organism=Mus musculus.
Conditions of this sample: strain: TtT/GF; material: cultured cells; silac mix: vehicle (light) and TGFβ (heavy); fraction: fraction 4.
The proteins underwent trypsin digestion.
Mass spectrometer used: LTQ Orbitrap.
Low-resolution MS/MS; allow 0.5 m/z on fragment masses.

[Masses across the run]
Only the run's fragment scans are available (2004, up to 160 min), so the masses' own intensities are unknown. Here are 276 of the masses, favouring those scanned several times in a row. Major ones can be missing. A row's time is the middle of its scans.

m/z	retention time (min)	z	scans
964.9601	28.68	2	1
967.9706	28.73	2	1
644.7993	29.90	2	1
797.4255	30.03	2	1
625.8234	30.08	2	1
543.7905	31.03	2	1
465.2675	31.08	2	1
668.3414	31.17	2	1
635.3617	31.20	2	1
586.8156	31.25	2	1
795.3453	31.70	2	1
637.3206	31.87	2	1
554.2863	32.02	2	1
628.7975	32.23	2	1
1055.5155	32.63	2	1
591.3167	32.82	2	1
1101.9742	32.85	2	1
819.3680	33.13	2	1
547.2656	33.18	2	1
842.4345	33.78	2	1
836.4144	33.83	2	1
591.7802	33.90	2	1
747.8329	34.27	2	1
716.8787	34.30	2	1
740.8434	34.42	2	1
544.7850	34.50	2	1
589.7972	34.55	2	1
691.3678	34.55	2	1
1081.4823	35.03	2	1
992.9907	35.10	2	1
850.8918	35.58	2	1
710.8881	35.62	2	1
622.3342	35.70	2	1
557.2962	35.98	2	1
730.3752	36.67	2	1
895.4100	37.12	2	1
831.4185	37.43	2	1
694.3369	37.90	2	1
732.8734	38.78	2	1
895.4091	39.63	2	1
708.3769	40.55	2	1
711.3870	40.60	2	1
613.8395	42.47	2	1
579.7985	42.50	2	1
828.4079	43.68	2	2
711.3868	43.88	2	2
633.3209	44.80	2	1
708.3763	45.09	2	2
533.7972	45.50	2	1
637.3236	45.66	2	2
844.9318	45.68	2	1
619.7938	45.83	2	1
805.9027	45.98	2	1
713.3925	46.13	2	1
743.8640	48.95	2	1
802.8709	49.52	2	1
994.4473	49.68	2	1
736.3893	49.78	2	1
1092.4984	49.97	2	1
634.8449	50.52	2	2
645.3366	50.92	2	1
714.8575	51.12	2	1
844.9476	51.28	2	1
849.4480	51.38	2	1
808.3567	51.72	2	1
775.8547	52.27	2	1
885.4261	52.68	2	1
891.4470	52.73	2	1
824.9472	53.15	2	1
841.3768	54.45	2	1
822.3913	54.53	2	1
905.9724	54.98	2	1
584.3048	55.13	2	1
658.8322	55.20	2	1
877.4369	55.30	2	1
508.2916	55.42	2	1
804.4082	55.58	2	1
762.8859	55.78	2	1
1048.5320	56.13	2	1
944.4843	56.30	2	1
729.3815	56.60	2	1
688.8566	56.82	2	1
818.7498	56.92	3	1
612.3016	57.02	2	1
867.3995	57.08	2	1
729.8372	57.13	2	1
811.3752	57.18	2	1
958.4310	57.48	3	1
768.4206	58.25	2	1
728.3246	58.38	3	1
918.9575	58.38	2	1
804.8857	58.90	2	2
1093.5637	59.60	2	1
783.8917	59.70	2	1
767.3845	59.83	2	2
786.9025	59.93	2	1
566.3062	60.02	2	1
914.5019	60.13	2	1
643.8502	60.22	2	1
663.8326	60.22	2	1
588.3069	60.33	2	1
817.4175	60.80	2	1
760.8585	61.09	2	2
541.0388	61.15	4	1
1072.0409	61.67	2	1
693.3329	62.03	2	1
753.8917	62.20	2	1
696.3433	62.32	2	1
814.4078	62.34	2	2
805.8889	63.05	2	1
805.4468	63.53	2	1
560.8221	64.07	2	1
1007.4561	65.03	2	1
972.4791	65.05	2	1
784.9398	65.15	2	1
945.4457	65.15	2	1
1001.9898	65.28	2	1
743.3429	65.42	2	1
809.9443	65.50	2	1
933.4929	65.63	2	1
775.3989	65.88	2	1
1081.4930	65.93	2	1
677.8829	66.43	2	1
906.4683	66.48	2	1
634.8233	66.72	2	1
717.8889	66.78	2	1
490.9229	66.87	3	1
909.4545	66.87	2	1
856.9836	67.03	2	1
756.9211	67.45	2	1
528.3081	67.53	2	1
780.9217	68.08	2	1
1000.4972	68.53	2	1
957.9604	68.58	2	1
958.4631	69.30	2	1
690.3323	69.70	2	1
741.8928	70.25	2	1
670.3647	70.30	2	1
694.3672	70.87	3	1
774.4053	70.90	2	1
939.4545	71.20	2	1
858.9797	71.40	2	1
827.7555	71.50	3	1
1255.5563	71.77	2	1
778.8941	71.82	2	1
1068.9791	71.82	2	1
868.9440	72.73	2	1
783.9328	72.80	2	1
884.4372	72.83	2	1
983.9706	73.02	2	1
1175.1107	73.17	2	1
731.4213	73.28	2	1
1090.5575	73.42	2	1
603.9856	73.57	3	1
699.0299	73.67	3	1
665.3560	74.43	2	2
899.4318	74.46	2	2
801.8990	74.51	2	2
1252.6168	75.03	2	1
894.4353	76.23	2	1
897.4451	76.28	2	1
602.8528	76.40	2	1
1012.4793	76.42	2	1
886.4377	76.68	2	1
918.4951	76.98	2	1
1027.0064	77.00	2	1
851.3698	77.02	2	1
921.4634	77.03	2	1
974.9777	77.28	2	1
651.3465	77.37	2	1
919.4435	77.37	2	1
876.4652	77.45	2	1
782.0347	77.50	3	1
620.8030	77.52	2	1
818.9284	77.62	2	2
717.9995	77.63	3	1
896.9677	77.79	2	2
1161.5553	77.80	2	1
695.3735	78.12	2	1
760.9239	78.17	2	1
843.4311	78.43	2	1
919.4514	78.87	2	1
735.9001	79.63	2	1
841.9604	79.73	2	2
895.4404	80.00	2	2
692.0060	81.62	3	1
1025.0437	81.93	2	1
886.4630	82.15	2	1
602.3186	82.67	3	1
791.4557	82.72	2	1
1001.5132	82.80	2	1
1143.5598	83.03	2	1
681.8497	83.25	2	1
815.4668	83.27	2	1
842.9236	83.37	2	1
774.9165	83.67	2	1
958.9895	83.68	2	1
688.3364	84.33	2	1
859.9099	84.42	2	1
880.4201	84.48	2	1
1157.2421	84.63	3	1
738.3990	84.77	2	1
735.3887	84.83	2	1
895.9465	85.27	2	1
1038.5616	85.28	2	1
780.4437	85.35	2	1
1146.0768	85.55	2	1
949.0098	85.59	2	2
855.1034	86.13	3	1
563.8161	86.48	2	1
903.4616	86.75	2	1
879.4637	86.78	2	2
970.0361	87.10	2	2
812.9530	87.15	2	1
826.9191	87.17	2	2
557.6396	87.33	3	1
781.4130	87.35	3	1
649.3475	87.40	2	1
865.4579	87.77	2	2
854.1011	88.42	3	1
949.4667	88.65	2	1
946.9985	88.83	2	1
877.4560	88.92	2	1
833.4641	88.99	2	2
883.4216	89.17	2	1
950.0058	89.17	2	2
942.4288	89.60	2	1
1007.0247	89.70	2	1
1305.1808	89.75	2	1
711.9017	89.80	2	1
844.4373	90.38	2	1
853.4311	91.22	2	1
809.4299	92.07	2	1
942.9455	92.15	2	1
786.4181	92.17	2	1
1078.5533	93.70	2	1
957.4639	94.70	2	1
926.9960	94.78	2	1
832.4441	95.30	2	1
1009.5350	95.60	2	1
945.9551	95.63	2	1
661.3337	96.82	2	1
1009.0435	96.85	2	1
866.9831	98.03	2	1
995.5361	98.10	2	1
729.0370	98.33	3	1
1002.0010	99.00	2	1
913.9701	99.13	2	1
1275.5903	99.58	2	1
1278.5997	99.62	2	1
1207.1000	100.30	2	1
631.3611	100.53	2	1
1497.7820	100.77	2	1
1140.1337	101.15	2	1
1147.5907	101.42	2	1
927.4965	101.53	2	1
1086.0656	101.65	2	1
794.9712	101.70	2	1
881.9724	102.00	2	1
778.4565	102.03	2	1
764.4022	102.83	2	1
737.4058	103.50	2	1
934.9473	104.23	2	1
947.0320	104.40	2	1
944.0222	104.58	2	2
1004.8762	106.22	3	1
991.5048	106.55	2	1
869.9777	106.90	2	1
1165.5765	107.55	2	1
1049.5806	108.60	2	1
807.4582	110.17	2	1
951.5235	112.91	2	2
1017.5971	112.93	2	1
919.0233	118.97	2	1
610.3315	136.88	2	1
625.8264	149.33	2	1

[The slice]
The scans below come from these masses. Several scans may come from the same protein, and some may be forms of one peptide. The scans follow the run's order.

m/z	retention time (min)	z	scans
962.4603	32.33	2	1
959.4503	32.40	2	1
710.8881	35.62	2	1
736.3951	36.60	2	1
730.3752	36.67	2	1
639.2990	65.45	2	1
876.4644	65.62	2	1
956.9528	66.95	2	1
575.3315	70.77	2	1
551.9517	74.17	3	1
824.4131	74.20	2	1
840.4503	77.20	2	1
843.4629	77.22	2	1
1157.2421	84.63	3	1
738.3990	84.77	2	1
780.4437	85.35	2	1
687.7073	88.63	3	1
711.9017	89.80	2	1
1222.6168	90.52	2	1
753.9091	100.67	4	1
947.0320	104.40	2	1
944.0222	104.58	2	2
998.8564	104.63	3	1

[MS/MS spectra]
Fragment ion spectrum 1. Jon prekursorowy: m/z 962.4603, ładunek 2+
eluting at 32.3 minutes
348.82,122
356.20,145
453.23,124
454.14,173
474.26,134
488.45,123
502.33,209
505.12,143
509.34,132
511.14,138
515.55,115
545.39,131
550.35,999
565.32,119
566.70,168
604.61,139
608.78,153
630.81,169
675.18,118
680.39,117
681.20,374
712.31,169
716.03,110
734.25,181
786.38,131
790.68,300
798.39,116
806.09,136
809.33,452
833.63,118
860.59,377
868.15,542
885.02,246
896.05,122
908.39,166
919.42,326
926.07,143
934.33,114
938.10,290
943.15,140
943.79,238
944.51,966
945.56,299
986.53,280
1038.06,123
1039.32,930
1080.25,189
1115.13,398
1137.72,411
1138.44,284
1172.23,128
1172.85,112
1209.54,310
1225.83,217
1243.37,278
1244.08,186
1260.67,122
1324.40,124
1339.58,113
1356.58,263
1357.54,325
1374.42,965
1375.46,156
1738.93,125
Peptide matches:
1) NAASQQDAVTEGAMPAATGK[+6.0201] - 99%
Protein: Myb-binding protein 1A (Mybbp1a, Q7TPV4)
Interpreted peaks: y5 453.23 | y6 550.35 | y7 681.20 | y9 809.33 | y10 938.10 | y11 1039.32 | y12 1138.44 | y13 1209.54 | y14 1324.40 | y16++ 790.68 | b8 786.38 | b9 885.02 | b10 986.53 | b11 1115.13 | b12 1172.23 | b13 1243.37 | b14 1374.42 | y8-H2O 734.25 | b5-H2O 454.14 | b9-NH3 868.15 | b14 M+1 1375.46

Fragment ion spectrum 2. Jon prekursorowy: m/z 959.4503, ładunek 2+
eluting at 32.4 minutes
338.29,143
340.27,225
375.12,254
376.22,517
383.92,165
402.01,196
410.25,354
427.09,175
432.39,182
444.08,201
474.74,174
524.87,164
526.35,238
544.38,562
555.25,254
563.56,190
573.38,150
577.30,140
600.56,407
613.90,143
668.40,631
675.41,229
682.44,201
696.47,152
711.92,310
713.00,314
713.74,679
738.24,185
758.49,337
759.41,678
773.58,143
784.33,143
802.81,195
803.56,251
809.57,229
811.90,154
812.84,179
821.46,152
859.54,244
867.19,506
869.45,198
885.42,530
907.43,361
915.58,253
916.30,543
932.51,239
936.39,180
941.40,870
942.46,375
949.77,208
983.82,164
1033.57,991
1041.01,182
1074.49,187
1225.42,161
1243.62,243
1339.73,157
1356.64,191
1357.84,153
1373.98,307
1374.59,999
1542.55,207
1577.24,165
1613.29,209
Compared with scan 1, the neutral mass is about 6.02 Da lighter. The peaks in common include scan 1's b9, b13 and b14. Shifted by that mass: scan 1's y6 to 544.38, y7 to 675.41, y9 to 803.56, y10 to 932.51, y11 to 1033.57.
Peptide matches:
1) NAASQQDAVTEGAMPAATGK - 90%
Protein: Myb-binding protein 1A (Mybbp1a, Q7TPV4)
Interpreted peaks: y4 376.22 | y6 544.38 | y7 675.41 | y9 803.56 | y10 932.51 | y11 1033.57 | y18++ 867.19 | b9 885.42 | b13 1243.62 | b14 1374.59 | y6-H2O 526.35 | b14-H2O 1356.64 | b14-H2O M+1 1357.84

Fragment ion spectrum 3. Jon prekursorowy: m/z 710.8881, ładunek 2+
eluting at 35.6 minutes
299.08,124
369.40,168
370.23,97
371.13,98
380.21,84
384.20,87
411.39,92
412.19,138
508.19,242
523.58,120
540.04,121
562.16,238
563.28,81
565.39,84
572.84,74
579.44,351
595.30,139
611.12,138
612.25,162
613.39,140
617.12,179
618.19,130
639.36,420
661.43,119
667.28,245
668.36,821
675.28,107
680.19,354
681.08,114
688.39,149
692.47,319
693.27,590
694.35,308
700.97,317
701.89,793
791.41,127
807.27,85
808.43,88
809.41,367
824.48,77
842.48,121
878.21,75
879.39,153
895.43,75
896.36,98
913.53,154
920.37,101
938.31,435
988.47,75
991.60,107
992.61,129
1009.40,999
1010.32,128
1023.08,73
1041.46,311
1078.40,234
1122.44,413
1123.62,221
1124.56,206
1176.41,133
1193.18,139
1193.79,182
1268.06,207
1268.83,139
Peptide matches:
1) VQALAEETAQNLK[+6.0201] - 99%
Protein: Exocyst complex component 8 (Exoc8, Q6PGF7)
Interpreted peaks: y3 380.21 | y4 508.19 | y5 579.44 | y6 680.19 | y7 809.41 | y8 938.31 | y9 1009.40 | y10 1122.44 | y11 1193.79 | y12++ 661.43 | b3 299.08 | b4 412.19 | b6 612.25 | b8 842.48 | b9 913.53 | b10 1041.46 | y7-H2O 791.41 | y8-H2O 920.37 | b6-NH3 595.30 | b8-H2O 824.48 | b9-H2O 895.43 | b9-NH3 896.36 | a4 384.20 | y5-NH3 or y10++ 562.16 | p-H2O++ 701.89 | y6 M+1 681.08 | y9 M+1 1010.32 | y10 M+1 1123.62

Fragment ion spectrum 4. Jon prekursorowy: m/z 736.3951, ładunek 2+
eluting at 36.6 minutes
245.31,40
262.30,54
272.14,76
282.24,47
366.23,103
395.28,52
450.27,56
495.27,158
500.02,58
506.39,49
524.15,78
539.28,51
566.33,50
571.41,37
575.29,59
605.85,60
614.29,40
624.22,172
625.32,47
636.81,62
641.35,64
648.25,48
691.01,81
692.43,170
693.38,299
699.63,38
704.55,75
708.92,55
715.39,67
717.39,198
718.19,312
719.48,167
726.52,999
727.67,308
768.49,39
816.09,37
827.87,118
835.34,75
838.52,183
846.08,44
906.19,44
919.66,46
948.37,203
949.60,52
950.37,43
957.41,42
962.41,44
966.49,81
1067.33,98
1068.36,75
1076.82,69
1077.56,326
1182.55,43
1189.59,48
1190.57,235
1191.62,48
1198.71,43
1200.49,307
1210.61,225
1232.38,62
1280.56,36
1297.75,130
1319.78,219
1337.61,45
Peptide matches:
1) VR[+6.0201]PSEEMIELEK[+6.0201] - 99%
Protein: PALM2-AKAP2 fusion protein (Pakap, O54931)
Interpreted peaks: y2 282.24 | y3 395.28 | y4 524.15 | y6 768.49 | y10 1210.61 | y10++ 605.85 | b2 262.30 | b5 575.29 | b7 835.34 | b8 948.37 | b9 1077.56 | b10 1190.57 | b11 1319.78 | y4-H2O 506.39 | b2-NH3 245.31 | b10 M+1 1191.62

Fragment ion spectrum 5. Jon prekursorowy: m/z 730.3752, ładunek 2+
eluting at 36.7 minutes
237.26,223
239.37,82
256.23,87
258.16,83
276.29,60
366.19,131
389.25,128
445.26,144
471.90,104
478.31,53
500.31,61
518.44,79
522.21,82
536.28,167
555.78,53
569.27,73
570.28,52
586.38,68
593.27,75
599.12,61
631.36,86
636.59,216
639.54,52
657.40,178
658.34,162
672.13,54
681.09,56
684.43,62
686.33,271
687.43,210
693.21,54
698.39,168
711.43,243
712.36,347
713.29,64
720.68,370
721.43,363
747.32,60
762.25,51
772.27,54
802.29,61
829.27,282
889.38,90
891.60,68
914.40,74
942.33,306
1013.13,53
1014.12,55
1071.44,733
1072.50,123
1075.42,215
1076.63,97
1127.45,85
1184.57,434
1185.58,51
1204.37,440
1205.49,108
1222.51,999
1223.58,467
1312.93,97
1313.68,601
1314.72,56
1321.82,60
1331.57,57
Peptide matches:
1) VRPSEEMIELEK - 99%
Protein: PALM2-AKAP2 fusion protein (Pakap, O54931)
Interpreted peaks: y2 276.29 | y3 389.25 | y4 518.44 | y5 631.36 | y6 762.25 | y7 891.60 | y10 1204.37 | b2 256.23 | b5 569.27 | b6 698.39 | b7 829.27 | b8 942.33 | b8++ 471.90 | b9 1071.44 | b9++ 536.28 | b10 1184.57 | b11 1313.68 | b11++ 657.40 | y2-H2O 258.16 | y4-H2O 500.31 | a8 914.40 | p-H2O++ 721.43 | b9 M+1 1072.50 | b10 M+1 1185.58 | y10 M+1 1205.49 | b11 M+1 1314.72

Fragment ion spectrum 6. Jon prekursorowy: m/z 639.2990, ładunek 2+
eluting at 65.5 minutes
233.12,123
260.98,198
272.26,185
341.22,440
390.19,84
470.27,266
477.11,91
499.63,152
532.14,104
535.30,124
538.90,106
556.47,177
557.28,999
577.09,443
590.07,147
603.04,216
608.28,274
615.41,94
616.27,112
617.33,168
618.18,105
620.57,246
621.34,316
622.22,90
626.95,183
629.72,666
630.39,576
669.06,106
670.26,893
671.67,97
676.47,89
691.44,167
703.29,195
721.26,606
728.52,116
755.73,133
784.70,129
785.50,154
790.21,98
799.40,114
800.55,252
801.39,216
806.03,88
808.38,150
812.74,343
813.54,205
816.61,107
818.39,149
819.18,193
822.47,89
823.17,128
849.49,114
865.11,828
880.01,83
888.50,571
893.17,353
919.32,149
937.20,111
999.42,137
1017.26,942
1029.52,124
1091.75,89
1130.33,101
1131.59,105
Peptide matches:
1) LFESMLSEC[+57.0215]R[+6.0201] - 99%
Protein: Signal recognition particle subunit SRP68 (Srp68, Q8BMA6)
Interpreted peaks: y2 341.22 | y3 470.27 | y4 557.28 | y5 670.26 | y7 888.50 | y8 1017.26 | b2 260.98 | b3 390.19 | b4 477.11 | b5 608.28 | b6 721.26 | b7 808.38 | y8-H2O 999.42 | b6-H2O 703.29 | a2 233.12 | p-H2O++ 630.39

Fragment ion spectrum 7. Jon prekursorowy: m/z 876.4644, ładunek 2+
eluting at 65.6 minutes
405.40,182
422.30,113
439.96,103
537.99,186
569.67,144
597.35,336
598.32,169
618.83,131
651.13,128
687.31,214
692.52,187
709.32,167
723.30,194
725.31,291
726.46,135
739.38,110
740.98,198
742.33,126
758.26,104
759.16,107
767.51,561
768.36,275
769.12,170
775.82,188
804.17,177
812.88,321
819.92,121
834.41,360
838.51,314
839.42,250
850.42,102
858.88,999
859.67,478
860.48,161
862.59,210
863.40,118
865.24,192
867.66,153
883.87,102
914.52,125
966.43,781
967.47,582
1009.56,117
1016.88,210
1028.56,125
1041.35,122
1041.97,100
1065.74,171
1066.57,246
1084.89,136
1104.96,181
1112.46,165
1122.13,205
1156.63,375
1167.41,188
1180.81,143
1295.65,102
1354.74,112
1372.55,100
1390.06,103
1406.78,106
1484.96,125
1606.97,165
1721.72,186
Peptide matches:
1) SLQEQTVQLQSELSR[+6.0201] - 90%
Protein: Nucleoprotein TPR (Tpr, F6ZDS4)
Interpreted peaks: y5 597.35 | y6 725.31 | y7 838.51 | y8 966.43 | b6 687.31 | b8 914.52 | y13-H2O++ 767.51 | b9-H2O 1009.56 | p-H2O++ 867.66 | y5 M+1 598.32 | y6 M+1 726.46 | y8 M+1 967.47

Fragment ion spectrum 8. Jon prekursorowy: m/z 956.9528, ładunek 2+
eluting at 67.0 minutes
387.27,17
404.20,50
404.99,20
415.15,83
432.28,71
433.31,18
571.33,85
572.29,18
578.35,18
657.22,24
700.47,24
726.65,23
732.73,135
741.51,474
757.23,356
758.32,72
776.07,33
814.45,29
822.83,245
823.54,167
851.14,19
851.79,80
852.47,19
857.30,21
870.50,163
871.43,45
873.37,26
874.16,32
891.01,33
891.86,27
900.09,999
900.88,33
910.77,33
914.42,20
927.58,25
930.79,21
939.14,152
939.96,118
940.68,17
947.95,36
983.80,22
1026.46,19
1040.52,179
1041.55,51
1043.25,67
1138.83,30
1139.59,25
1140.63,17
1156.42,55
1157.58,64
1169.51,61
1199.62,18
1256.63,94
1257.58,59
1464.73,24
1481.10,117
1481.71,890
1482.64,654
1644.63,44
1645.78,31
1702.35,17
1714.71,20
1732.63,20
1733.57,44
Peptide matches:
1) NPGYPQSEGLLGEC[+57.0215]MVR[+6.0201] - 99%
Protein: Endophilin-A2 (Sh3gl1, Q62419)
Interpreted peaks: y4 571.33 | y5 700.47 | y6 757.23 | y7 870.50 | y9 1040.52 | y10 1169.51 | y11 1256.63 | y13 1481.71 | y13++ 741.51 | y14 1644.63 | y14++ 822.83 | y15++ 851.79 | y16++ 900.09 | b4 432.28 | b6 657.22 | b8 873.37 | b11 1156.42 | y13-NH3 1464.73 | y16-H2O++ 891.01 | b4-NH3 415.15 | b10-NH3 1026.46 | b16-H2O 1714.71 | a4 404.20 | p-H2O++ 947.95 | b4 M+1 433.31 | y4 M+1 572.29 | y6 M+1 758.32 | y7 M+1 871.43 | y9 M+1 1041.55 | y11 M+1 1257.58 | y13 M+1 1482.64 | y14 M+1 1645.78

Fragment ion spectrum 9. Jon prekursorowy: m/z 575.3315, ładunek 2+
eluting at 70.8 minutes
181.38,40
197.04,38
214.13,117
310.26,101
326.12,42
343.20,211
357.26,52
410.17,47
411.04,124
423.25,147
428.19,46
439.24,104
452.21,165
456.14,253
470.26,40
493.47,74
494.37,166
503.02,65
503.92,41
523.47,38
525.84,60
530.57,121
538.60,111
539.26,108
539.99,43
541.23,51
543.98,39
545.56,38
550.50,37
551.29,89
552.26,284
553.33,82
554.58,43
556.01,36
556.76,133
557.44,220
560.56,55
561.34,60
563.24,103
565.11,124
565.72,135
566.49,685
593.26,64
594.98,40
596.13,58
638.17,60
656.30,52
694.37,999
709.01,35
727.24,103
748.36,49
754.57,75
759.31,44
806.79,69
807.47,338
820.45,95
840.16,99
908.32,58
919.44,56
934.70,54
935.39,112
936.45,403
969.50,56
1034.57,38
Peptide matches:
1) VNEILSALER[+6.0201] - 99%
Protein: EMILIN-1 (Emilin1, Q99K41)
Interpreted peaks: y2 310.26 | y3 423.25 | y4 494.37 | y6 694.37 | y7 807.47 | y8 936.45 | y9++ 525.84 | b2 214.13 | b3 343.20 | b4 456.14 | b6 656.30 | b7 727.24 | b9 969.50 | y5-H2O 563.24 | y8-NH3 919.44 | b2-NH3 197.04 | b3-NH3 326.12 | b4-NH3 439.24 | b5-H2O 551.29 | b5-NH3 552.26 | b6-H2O 638.17 | a4 428.19 | p-H2O++ 566.49 | b5-NH3 M+1 553.33

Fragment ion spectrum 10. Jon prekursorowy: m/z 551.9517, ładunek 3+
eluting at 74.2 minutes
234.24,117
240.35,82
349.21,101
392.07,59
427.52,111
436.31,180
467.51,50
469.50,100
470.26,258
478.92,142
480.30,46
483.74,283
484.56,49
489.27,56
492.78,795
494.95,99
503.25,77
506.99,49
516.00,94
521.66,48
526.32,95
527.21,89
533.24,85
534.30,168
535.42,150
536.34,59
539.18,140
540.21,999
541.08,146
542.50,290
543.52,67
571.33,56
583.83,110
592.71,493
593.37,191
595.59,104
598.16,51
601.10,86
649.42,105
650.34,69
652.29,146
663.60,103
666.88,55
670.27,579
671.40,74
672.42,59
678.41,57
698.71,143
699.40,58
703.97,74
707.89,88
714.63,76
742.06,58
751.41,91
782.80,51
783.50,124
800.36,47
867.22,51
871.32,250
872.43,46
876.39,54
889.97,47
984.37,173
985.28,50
Peptide matches:
1) FHTEALTALLSDDSK[+6.0201] - 99%
Protein: Eukaryotic peptide chain release factor subunit 1 (Etf1, Q8BWY3)
Interpreted peaks: y2 240.35 | y4 470.26 | y6 670.27 | y7 783.50 | b7 800.36 | b8 871.32 | b8++ 436.31 | b9 984.37 | b9++ 492.78 | b11++ 592.71 | b13++ 707.89 | b14++ 751.41 | y5-H2O 539.18 | y6-H2O 652.29 | b9-H2O++ 483.74 | b11-H2O++ 583.83 | b10-H2O++ or y5-NH3 540.21 | y6 M+1 671.40 | b8 M+1 872.43 | b9 M+1 985.28

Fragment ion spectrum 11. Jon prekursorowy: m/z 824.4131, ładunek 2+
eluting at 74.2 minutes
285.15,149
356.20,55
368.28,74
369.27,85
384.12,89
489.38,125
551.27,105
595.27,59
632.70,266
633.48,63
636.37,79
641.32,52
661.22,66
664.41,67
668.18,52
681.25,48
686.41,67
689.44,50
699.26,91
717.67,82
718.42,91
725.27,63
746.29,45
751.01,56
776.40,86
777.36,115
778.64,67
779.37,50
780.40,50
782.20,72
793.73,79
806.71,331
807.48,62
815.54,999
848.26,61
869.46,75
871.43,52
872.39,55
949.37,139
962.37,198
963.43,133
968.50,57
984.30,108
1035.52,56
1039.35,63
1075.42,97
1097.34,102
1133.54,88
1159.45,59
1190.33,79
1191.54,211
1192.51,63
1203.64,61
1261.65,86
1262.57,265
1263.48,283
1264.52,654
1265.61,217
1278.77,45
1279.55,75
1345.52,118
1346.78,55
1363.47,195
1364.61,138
Relative to scan 10, this peptide measures about 6.02 Da lighter. Recurring here: that scan's b8 and b9. Moved by the same mass: that scan's y6 to 664.41, y7 to 777.36.
Peptide matches:
1) FHTEALTALLSDDSK - 99%
Protein: Eukaryotic peptide chain release factor subunit 1 (Etf1, Q8BWY3)
Interpreted peaks: y5 551.27 | y6 664.41 | y7 777.36 | y8 848.26 | y9 949.37 | y11 1133.54 | y12 1262.57 | y13 1363.47 | y14++ 751.01 | b2 285.15 | b6 699.26 | b8 871.43 | b9 984.30 | b10 1097.34 | y13-H2O 1345.52 | b3-H2O 368.28 | b6-H2O 681.25 | b7-H2O 782.20 | p-H2O++ 815.54 | y13 M+1 1364.61

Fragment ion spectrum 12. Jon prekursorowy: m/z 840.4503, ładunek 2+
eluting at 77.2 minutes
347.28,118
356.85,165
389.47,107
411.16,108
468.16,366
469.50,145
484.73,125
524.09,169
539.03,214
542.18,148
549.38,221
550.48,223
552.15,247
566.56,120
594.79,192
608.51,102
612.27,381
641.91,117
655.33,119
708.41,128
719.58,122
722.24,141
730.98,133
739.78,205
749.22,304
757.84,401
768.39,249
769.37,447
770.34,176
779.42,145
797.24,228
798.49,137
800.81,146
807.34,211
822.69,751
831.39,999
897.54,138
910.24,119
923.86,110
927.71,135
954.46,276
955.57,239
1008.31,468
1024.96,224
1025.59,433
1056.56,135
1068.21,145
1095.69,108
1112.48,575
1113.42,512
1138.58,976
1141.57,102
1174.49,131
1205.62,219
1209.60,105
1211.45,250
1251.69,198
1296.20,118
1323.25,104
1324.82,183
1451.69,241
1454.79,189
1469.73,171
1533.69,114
Peptide matches:
1) ELDAIIQEGVHNITK - 99%
Protein: ATP-dependent RNA helicase SUPV3L1, mitochondrial (Supv3l1, Q80YD1)
Interpreted peaks: y5 612.27 | y7 768.39 | y8 897.54 | y9 1025.59 | y10 1138.58 | y11 1251.69 | y13++ 719.58 | b5 542.18 | b6 655.33 | b11 1205.62 | b14 1533.69 | b4-H2O 411.16 | p-H2O++ 831.39

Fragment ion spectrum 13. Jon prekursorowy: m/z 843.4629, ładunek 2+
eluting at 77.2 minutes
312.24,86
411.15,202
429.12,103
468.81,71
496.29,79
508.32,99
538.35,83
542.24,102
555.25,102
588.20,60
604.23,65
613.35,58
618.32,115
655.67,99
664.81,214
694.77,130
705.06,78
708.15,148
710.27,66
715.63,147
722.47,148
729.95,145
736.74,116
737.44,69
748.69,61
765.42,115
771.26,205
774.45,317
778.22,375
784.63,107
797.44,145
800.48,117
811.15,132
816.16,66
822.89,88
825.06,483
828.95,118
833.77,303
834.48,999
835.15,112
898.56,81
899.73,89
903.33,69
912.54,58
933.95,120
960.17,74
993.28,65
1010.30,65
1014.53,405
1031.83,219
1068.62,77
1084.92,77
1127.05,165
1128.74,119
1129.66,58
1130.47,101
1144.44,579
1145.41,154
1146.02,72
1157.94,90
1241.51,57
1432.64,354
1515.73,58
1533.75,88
Relative to scan 12, the neutral mass is about 6.03 Da heavier. Recurring here: that scan's b5 and b14. Shifted by that mass, divided by the ion's charge: scan 12's y5 to 618.32, y7 to 774.45, y8 to 903.33, y10 to 1144.44, y13++ to 722.47.
Peptide matches:
1) ELDAIIQEGVHNITK[+6.0201] - 99%
Protein: ATP-dependent RNA helicase SUPV3L1, mitochondrial (Supv3l1, Q80YD1)
Interpreted peaks: y5 618.32 | y7 774.45 | y8 903.33 | y10 1144.44 | y12++ 664.81 | y13++ 722.47 | b4 429.12 | b5 542.24 | b8 912.54 | b10 1068.62 | b13 1432.64 | b14 1533.75 | y9-NH3 1014.53 | b4-H2O 411.15 | b7-H2O 765.42 | b14-H2O 1515.73 | p-H2O++ 834.48 | y10 M+1 1145.41

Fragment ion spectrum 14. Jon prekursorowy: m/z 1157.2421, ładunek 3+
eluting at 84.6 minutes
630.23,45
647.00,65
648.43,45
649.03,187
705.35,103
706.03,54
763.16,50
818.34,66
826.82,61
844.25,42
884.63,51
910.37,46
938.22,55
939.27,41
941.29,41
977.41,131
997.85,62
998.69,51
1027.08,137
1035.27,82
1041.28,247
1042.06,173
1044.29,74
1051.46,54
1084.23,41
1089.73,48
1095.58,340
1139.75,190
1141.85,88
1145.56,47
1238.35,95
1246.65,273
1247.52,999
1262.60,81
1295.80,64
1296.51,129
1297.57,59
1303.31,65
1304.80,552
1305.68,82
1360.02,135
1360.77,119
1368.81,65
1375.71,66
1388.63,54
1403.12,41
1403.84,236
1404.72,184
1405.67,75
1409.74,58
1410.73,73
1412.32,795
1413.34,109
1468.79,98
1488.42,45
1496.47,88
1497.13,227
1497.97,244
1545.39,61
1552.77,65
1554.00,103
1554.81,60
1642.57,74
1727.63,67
Peptide matches:
1) GQYQGLSQDPNSLSNLDQDLPNNMIHQVPIK[+6.0201] - 99%
Protein: UDP-glucose:glycoprotein glucosyltransferase 1 (Uggt1, Q6P5E4)
Interpreted peaks: y11++ 649.03 | y12 1409.74 | y12++ 705.35 | y13++ 763.16 | y15++ 884.63 | y16++ 941.29 | y20++ 1141.85 | y22++ 1247.52 | y23++ 1304.80 | y24++ 1368.81 | y25++ 1412.32 | y26++ 1468.79 | y27++ 1497.13 | y29+++ 1095.58 | b9 977.41 | b13 1388.63 | b28++ 1554.00 | y22-H2O++ 1238.35 | b6-NH3 630.23 | y28+++ or y18++ 1041.28 | y11 or y23-NH3++ 1296.51

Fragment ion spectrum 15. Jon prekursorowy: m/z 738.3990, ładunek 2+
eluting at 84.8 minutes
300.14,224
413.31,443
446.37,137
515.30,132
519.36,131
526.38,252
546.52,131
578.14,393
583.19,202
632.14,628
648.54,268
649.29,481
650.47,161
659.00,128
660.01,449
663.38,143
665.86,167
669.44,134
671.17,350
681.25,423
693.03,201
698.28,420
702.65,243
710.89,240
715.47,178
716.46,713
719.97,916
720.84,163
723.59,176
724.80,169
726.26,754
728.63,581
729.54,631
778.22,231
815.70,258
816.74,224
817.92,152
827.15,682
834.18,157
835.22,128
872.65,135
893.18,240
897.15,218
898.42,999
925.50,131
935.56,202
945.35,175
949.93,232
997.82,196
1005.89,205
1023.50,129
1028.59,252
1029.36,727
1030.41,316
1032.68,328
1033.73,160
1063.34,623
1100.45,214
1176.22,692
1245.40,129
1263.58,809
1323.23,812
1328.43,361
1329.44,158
Peptide matches:
1) VIYAMAEDGLLFK[+6.0201] - 99%
Protein: High affinity cationic amino acid transporter 1 (Slc7a1, Q09143) (or a close relative)
Interpreted peaks: y2 300.14 | y3 413.31 | y4 526.38 | y5 583.19 | y6 698.28 | y7 827.15 | y8 898.42 | y9 1029.36 | y9++ 515.30 | y10 1100.45 | y11 1263.58 | y11++ 632.14 | b5 578.14 | b6 649.29 | b7 778.22 | b8 893.18 | b10 1063.34 | y11-H2O 1245.40 | p-H2O++ 729.54 | b6 M+1 650.47 | y9 M+1 1030.41

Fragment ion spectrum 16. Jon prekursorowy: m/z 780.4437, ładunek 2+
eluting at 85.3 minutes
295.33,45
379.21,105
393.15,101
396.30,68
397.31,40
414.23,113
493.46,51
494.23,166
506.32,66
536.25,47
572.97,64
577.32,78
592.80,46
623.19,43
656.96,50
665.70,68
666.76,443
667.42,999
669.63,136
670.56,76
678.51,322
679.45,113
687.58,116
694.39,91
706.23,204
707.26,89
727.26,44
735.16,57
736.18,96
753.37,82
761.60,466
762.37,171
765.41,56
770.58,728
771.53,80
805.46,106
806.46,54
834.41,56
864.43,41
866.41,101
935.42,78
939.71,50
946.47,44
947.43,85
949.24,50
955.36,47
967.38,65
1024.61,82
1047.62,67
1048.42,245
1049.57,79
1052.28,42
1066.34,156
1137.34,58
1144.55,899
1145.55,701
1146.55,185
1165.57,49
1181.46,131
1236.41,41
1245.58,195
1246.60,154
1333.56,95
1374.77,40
Peptide matches:
1) ILPVLC[+57.0215]GLTVDPEK[+6.0201] - 99%
Protein: N-terminal kinase-like protein (Scyl1, Q9EQC5)
Interpreted peaks: y3 379.21 | y4 494.23 | y6 694.39 | y8 864.43 | y9 1024.61 | y10 1137.34 | y11 1236.41 | y12 1333.56 | y12++ 667.42 | b5 536.25 | b7 753.37 | b8 866.41 | b9 967.38 | b10 1066.34 | b11 1181.46 | b6-H2O 678.51 | b10-H2O 1048.42 | b6-H2O M+1 679.45 | b10-H2O M+1 1049.57

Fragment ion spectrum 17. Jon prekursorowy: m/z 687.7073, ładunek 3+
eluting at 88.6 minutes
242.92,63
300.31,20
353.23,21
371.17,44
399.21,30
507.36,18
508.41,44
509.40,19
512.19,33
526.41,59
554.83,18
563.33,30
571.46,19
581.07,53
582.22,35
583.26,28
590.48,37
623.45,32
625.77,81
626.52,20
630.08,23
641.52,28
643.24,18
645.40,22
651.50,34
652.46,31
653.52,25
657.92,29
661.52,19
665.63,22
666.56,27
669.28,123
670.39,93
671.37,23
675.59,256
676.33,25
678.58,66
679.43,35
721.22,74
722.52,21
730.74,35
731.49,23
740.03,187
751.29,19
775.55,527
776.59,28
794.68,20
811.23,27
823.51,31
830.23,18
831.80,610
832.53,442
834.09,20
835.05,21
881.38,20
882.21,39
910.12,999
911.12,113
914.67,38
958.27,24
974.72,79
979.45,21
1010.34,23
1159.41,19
Peptide matches:
1) LEGVLAEVAQHYQDTLIR[+6.0201] - 99%
Protein: Ras GTPase-activating-like protein IQGAP1 (Iqgap1, Q9JKF1)
Interpreted peaks: y4 508.41 | y5 623.45 | y9++ 590.48 | y10++ 625.77 | y11++ 675.59 | y12++ 740.03 | y13++ 775.55 | y14++ 831.80 | y16++ 910.12 | y17++ 974.72 | b4 399.21 | b5 512.19 | b10 1010.34 | y4 M+1 509.40

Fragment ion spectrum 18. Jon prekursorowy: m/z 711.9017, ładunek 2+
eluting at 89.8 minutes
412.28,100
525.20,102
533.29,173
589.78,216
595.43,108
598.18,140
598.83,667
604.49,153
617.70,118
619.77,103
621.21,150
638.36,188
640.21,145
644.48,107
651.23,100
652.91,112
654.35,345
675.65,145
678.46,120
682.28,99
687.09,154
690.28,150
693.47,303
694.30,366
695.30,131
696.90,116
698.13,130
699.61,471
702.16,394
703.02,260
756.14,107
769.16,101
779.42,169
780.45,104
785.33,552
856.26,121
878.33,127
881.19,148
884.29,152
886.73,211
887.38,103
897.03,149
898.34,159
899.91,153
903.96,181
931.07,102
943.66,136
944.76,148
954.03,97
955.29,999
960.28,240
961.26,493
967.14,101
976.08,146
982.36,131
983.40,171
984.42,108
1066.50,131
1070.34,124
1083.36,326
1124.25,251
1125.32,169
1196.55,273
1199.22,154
Peptide matches:
1) LLLQGLMDSVEAK[+6.0201] - 99%
Protein: Proteasome adapter and scaffold protein ECM29 (Ecpas, Q6PDI5)
Interpreted peaks: y6 654.35 | y7 785.33 | y8 898.34 | y9 955.29 | y10 1083.36 | y11 1196.55 | y11++ 598.83 | b5 525.20 | b6 638.36 | b8 884.29 | b10 1070.34 | b6-NH3 621.21

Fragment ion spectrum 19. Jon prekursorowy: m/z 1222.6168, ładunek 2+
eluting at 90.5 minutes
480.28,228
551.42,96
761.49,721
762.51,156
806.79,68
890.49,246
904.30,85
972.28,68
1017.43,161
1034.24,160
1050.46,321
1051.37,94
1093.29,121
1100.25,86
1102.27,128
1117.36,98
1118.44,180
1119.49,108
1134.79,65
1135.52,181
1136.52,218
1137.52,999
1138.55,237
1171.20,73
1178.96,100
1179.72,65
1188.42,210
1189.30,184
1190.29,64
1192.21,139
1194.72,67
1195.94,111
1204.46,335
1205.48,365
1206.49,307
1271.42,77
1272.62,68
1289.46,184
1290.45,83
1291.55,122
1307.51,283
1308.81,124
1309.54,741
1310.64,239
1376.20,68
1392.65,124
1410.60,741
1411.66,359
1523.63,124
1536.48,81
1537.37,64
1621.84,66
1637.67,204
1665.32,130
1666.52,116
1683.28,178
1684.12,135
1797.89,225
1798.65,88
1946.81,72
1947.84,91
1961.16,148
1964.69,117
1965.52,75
Peptide matches:
1) LQLEYC[+57.0215]NLTATSC[+57.0215]EPLASVLR[+6.0201] - 99%
Protein: Ribonuclease inhibitor (Rnh1, Q91VI7)
Interpreted peaks: y4 480.28 | y5 551.42 | y7 761.49 | y8 890.49 | y9 1050.46 | y10 1137.52 | y12 1309.54 | y13 1410.60 | y14 1523.63 | y15 1637.67 | y16 1797.89 | y19++ 1102.27 | b8 1034.24 | b9 1135.52 | b11 1307.51 | b17 1964.69 | y12-H2O 1291.55 | y13-H2O 1392.65 | b7-NH3 904.30 | b8-NH3 1017.43 | b9-H2O 1117.36 | b9-NH3 1118.44 | b10-H2O 1188.42 | b11-H2O 1289.46 | b13-H2O 1536.48 | b17-H2O 1946.81 | y9 M+1 1051.37 | b9-NH3 M+1 1119.49 | y10 M+1 1138.55 | b10-H2O M+1 1189.30 | b11-H2O M+1 1290.45 | y12 M+1 1310.64 | y13 M+1 1411.66 | b13-H2O M+1 1537.37 | b17 M+1 1965.52

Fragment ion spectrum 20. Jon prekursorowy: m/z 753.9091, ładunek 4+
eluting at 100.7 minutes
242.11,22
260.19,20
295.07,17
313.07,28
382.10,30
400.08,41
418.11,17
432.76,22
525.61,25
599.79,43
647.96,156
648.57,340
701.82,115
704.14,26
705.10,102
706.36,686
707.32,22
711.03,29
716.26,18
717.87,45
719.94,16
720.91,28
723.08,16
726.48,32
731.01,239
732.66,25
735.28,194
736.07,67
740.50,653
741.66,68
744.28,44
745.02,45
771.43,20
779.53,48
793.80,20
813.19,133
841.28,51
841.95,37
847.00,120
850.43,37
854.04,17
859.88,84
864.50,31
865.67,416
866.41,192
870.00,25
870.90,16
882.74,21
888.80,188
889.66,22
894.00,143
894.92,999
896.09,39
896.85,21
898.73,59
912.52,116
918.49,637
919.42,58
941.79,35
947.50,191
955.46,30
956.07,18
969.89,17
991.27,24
Peptide matches:
1) DGSASGTTLLEALDC[+57.0215]ILPPTR[+6.0201]PTDK[+6.0201]PLR[+6.0201] - 99%
Protein: Elongation factor 1-alpha 1 (Eef1a1, P10126)
Interpreted peaks: y11++ 648.57 | y12++ 705.10 | y16++ 955.46 | y17++ 991.27 | y21+++ 813.19 | y22+++ 847.00 | y24+++ 894.92 | y25+++ 918.49 | b3 260.19 | b5 418.11 | b3-H2O 242.11 | b4-H2O 313.07 | b5-H2O 400.08 | b17++ or y23-H2O+++ 859.88 | b19-H2O++ or y26+++ 947.50

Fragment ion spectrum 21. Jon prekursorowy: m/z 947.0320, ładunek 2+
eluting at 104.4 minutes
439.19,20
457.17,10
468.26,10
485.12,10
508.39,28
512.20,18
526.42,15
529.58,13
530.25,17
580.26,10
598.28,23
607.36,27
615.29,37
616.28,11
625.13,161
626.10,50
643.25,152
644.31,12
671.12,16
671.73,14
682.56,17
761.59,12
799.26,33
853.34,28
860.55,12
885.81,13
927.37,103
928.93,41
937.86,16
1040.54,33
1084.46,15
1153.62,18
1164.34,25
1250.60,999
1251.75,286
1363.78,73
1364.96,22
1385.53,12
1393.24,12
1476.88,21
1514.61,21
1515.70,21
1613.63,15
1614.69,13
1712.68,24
Peptide matches:
1) WTELLPLIQQYEVVR[+6.0201] - 99%
Protein: Ribonuclease inhibitor (Rnh1, Q91VI7)
Interpreted peaks: y4 508.39 | y6 799.26 | y7 927.37 | y8 1040.54 | y10 1250.60 | y11 1363.78 | y12 1476.88 | b5 643.25 | b7 853.34 | b12 1514.61 | b14 1712.68 | b5-H2O 625.13 | a5 615.29 | b5-H2O M+1 626.10 | b5 M+1 644.31 | y10 M+1 1251.75 | y11 M+1 1364.96 | b12 M+1 1515.70

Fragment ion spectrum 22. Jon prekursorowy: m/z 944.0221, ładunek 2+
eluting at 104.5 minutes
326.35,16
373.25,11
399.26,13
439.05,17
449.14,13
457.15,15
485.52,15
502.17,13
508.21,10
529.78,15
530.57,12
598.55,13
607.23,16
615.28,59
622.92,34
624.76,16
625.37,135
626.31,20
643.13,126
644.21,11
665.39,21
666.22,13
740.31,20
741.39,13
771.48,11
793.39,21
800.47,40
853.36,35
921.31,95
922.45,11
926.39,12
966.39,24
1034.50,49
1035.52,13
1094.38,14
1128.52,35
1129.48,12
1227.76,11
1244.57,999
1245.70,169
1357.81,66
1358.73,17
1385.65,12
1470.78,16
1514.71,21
Relative to scan 21, the neutral mass is about 6.02 Da lighter. The peaks in common include that scan's b5, b7 and b12. Shifted by that mass: that scan's y6 to 793.39, y7 to 921.31, y8 to 1034.50, y10 to 1244.57.
Peptide matches:
1) WTELLPLIQQYEVVR - 99%
Protein: Ribonuclease inhibitor (Rnh1, Q91VI7)
Interpreted peaks: y5 665.39 | y6 793.39 | y7 921.31 | y8 1034.50 | y10 1244.57 | y10++ 622.92 | y13++ 800.47 | b5 643.13 | b6 740.31 | b7 853.36 | b8 966.39 | b11 1385.65 | b12 1514.71 | b5-H2O 625.37 | a5 615.28 | b5-H2O M+1 626.31 | b5 M+1 644.21 | b6 M+1 741.39 | y7 M+1 922.45 | y8 M+1 1035.52 | y10 M+1 1245.70

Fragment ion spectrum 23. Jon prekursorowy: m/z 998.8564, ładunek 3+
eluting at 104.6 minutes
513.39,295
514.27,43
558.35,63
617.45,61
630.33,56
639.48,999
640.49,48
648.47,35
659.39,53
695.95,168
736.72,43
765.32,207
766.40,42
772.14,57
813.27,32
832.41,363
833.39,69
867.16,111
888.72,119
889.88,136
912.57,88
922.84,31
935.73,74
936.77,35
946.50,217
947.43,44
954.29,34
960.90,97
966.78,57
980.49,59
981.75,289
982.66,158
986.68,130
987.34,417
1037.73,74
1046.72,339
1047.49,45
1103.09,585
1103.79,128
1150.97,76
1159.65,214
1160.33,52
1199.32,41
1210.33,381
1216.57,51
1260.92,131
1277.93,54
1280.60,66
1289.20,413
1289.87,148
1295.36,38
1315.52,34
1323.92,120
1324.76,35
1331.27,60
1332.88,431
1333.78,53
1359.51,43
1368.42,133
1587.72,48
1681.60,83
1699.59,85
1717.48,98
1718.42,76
Against scan 20, the neutral mass is about 18.06 Da lighter. Moved by the same mass, divided by the ion's charge: scan 20's y11++ to 639.48, y12++ to 695.95, y16++ to 946.50, y25+++ to 912.57.
Peptide matches:
1) DGSASGTTLLEALDC[+57.0215]ILPPTRPTDKPLR - 99%
Protein: Elongation factor 1-alpha 1 (Eef1a1, P10126)
Interpreted peaks: y4 513.39 | y11 1277.93 | y11++ 639.48 | y12++ 695.95 | y14++ 832.41 | y15++ 889.88 | y16++ 946.50 | y18++ 1046.72 | y19++ 1103.09 | y20++ 1159.65 | y21++ 1210.33 | y22++ 1260.92 | y23++ 1289.20 | y24++ 1332.88 | y25++ 1368.42 | y25+++ 912.57 | y27+++ 960.90 | b13 1216.57 | y18-H2O++ 1037.73 | y24-H2O++ 1323.92 | b7-H2O 558.35 | b8-H2O 659.39 | y4 M+1 514.27

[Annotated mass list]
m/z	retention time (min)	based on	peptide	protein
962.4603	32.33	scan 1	NAASQQDAVTEGAMPAATGK[+6.0201]	Mybbp1a
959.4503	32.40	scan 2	NAASQQDAVTEGAMPAATGK	Mybbp1a
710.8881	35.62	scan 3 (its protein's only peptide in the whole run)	VQALAEETAQNLK[+6.0201]	Exoc8 (rests on one peptide)
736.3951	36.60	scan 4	VR[+6.0201]PSEEMIELEK[+6.0201]	Pakap
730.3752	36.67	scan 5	VRPSEEMIELEK	Pakap
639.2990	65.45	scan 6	LFESMLSEC[+57.0215]R[+6.0201]	Srp68
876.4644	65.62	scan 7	SLQEQTVQLQSELSR[+6.0201]	Tpr
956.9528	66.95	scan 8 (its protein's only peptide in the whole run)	NPGYPQSEGLLGEC[+57.0215]MVR[+6.0201]	Sh3gl1 (rests on one peptide)
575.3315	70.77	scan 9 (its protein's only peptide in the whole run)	VNEILSALER[+6.0201]	Emilin1 (rests on one peptide)
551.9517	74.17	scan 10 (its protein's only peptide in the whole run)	FHTEALTALLSDDSK[+6.0201]	Etf1 (rests on one peptide)
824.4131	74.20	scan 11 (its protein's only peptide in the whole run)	FHTEALTALLSDDSK	Etf1 (rests on one peptide)
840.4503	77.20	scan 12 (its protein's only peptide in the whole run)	ELDAIIQEGVHNITK	Supv3l1 (rests on one peptide)
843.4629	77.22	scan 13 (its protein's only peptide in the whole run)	ELDAIIQEGVHNITK[+6.0201]	Supv3l1 (rests on one peptide)
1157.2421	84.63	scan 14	GQYQGLSQDPNSLSNLDQDLPNNMIHQVPIK[+6.0201]	Uggt1
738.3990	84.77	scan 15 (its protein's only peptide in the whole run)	VIYAMAEDGLLFK[+6.0201]	Slc7a1 (or a close relative) (rests on one peptide)
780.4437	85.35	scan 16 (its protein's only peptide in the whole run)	ILPVLC[+57.0215]GLTVDPEK[+6.0201]	Scyl1 (rests on one peptide)
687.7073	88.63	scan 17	LEGVLAEVAQHYQDTLIR[+6.0201]	Iqgap1
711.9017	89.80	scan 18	LLLQGLMDSVEAK[+6.0201]	Ecpas
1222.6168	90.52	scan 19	LQLEYC[+57.0215]NLTATSC[+57.0215]EPLASVLR[+6.0201]	Rnh1
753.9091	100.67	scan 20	DGSASGTTLLEALDC[+57.0215]ILPPTR[+6.0201]PTDK[+6.0201]PLR[+6.0201]	Eef1a1
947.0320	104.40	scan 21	WTELLPLIQQYEVVR[+6.0201]	Rnh1
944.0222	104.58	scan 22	WTELLPLIQQYEVVR	Rnh1
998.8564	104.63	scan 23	DGSASGTTLLEALDC[+57.0215]ILPPTRPTDKPLR	Eef1a1

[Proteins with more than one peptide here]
- Scans 19, 21 and 22: 2 peptides of Ribonuclease inhibitor (Rnh1, Q91VI7). These scans cover residues 15-29 and 142-162 of its 456 residues.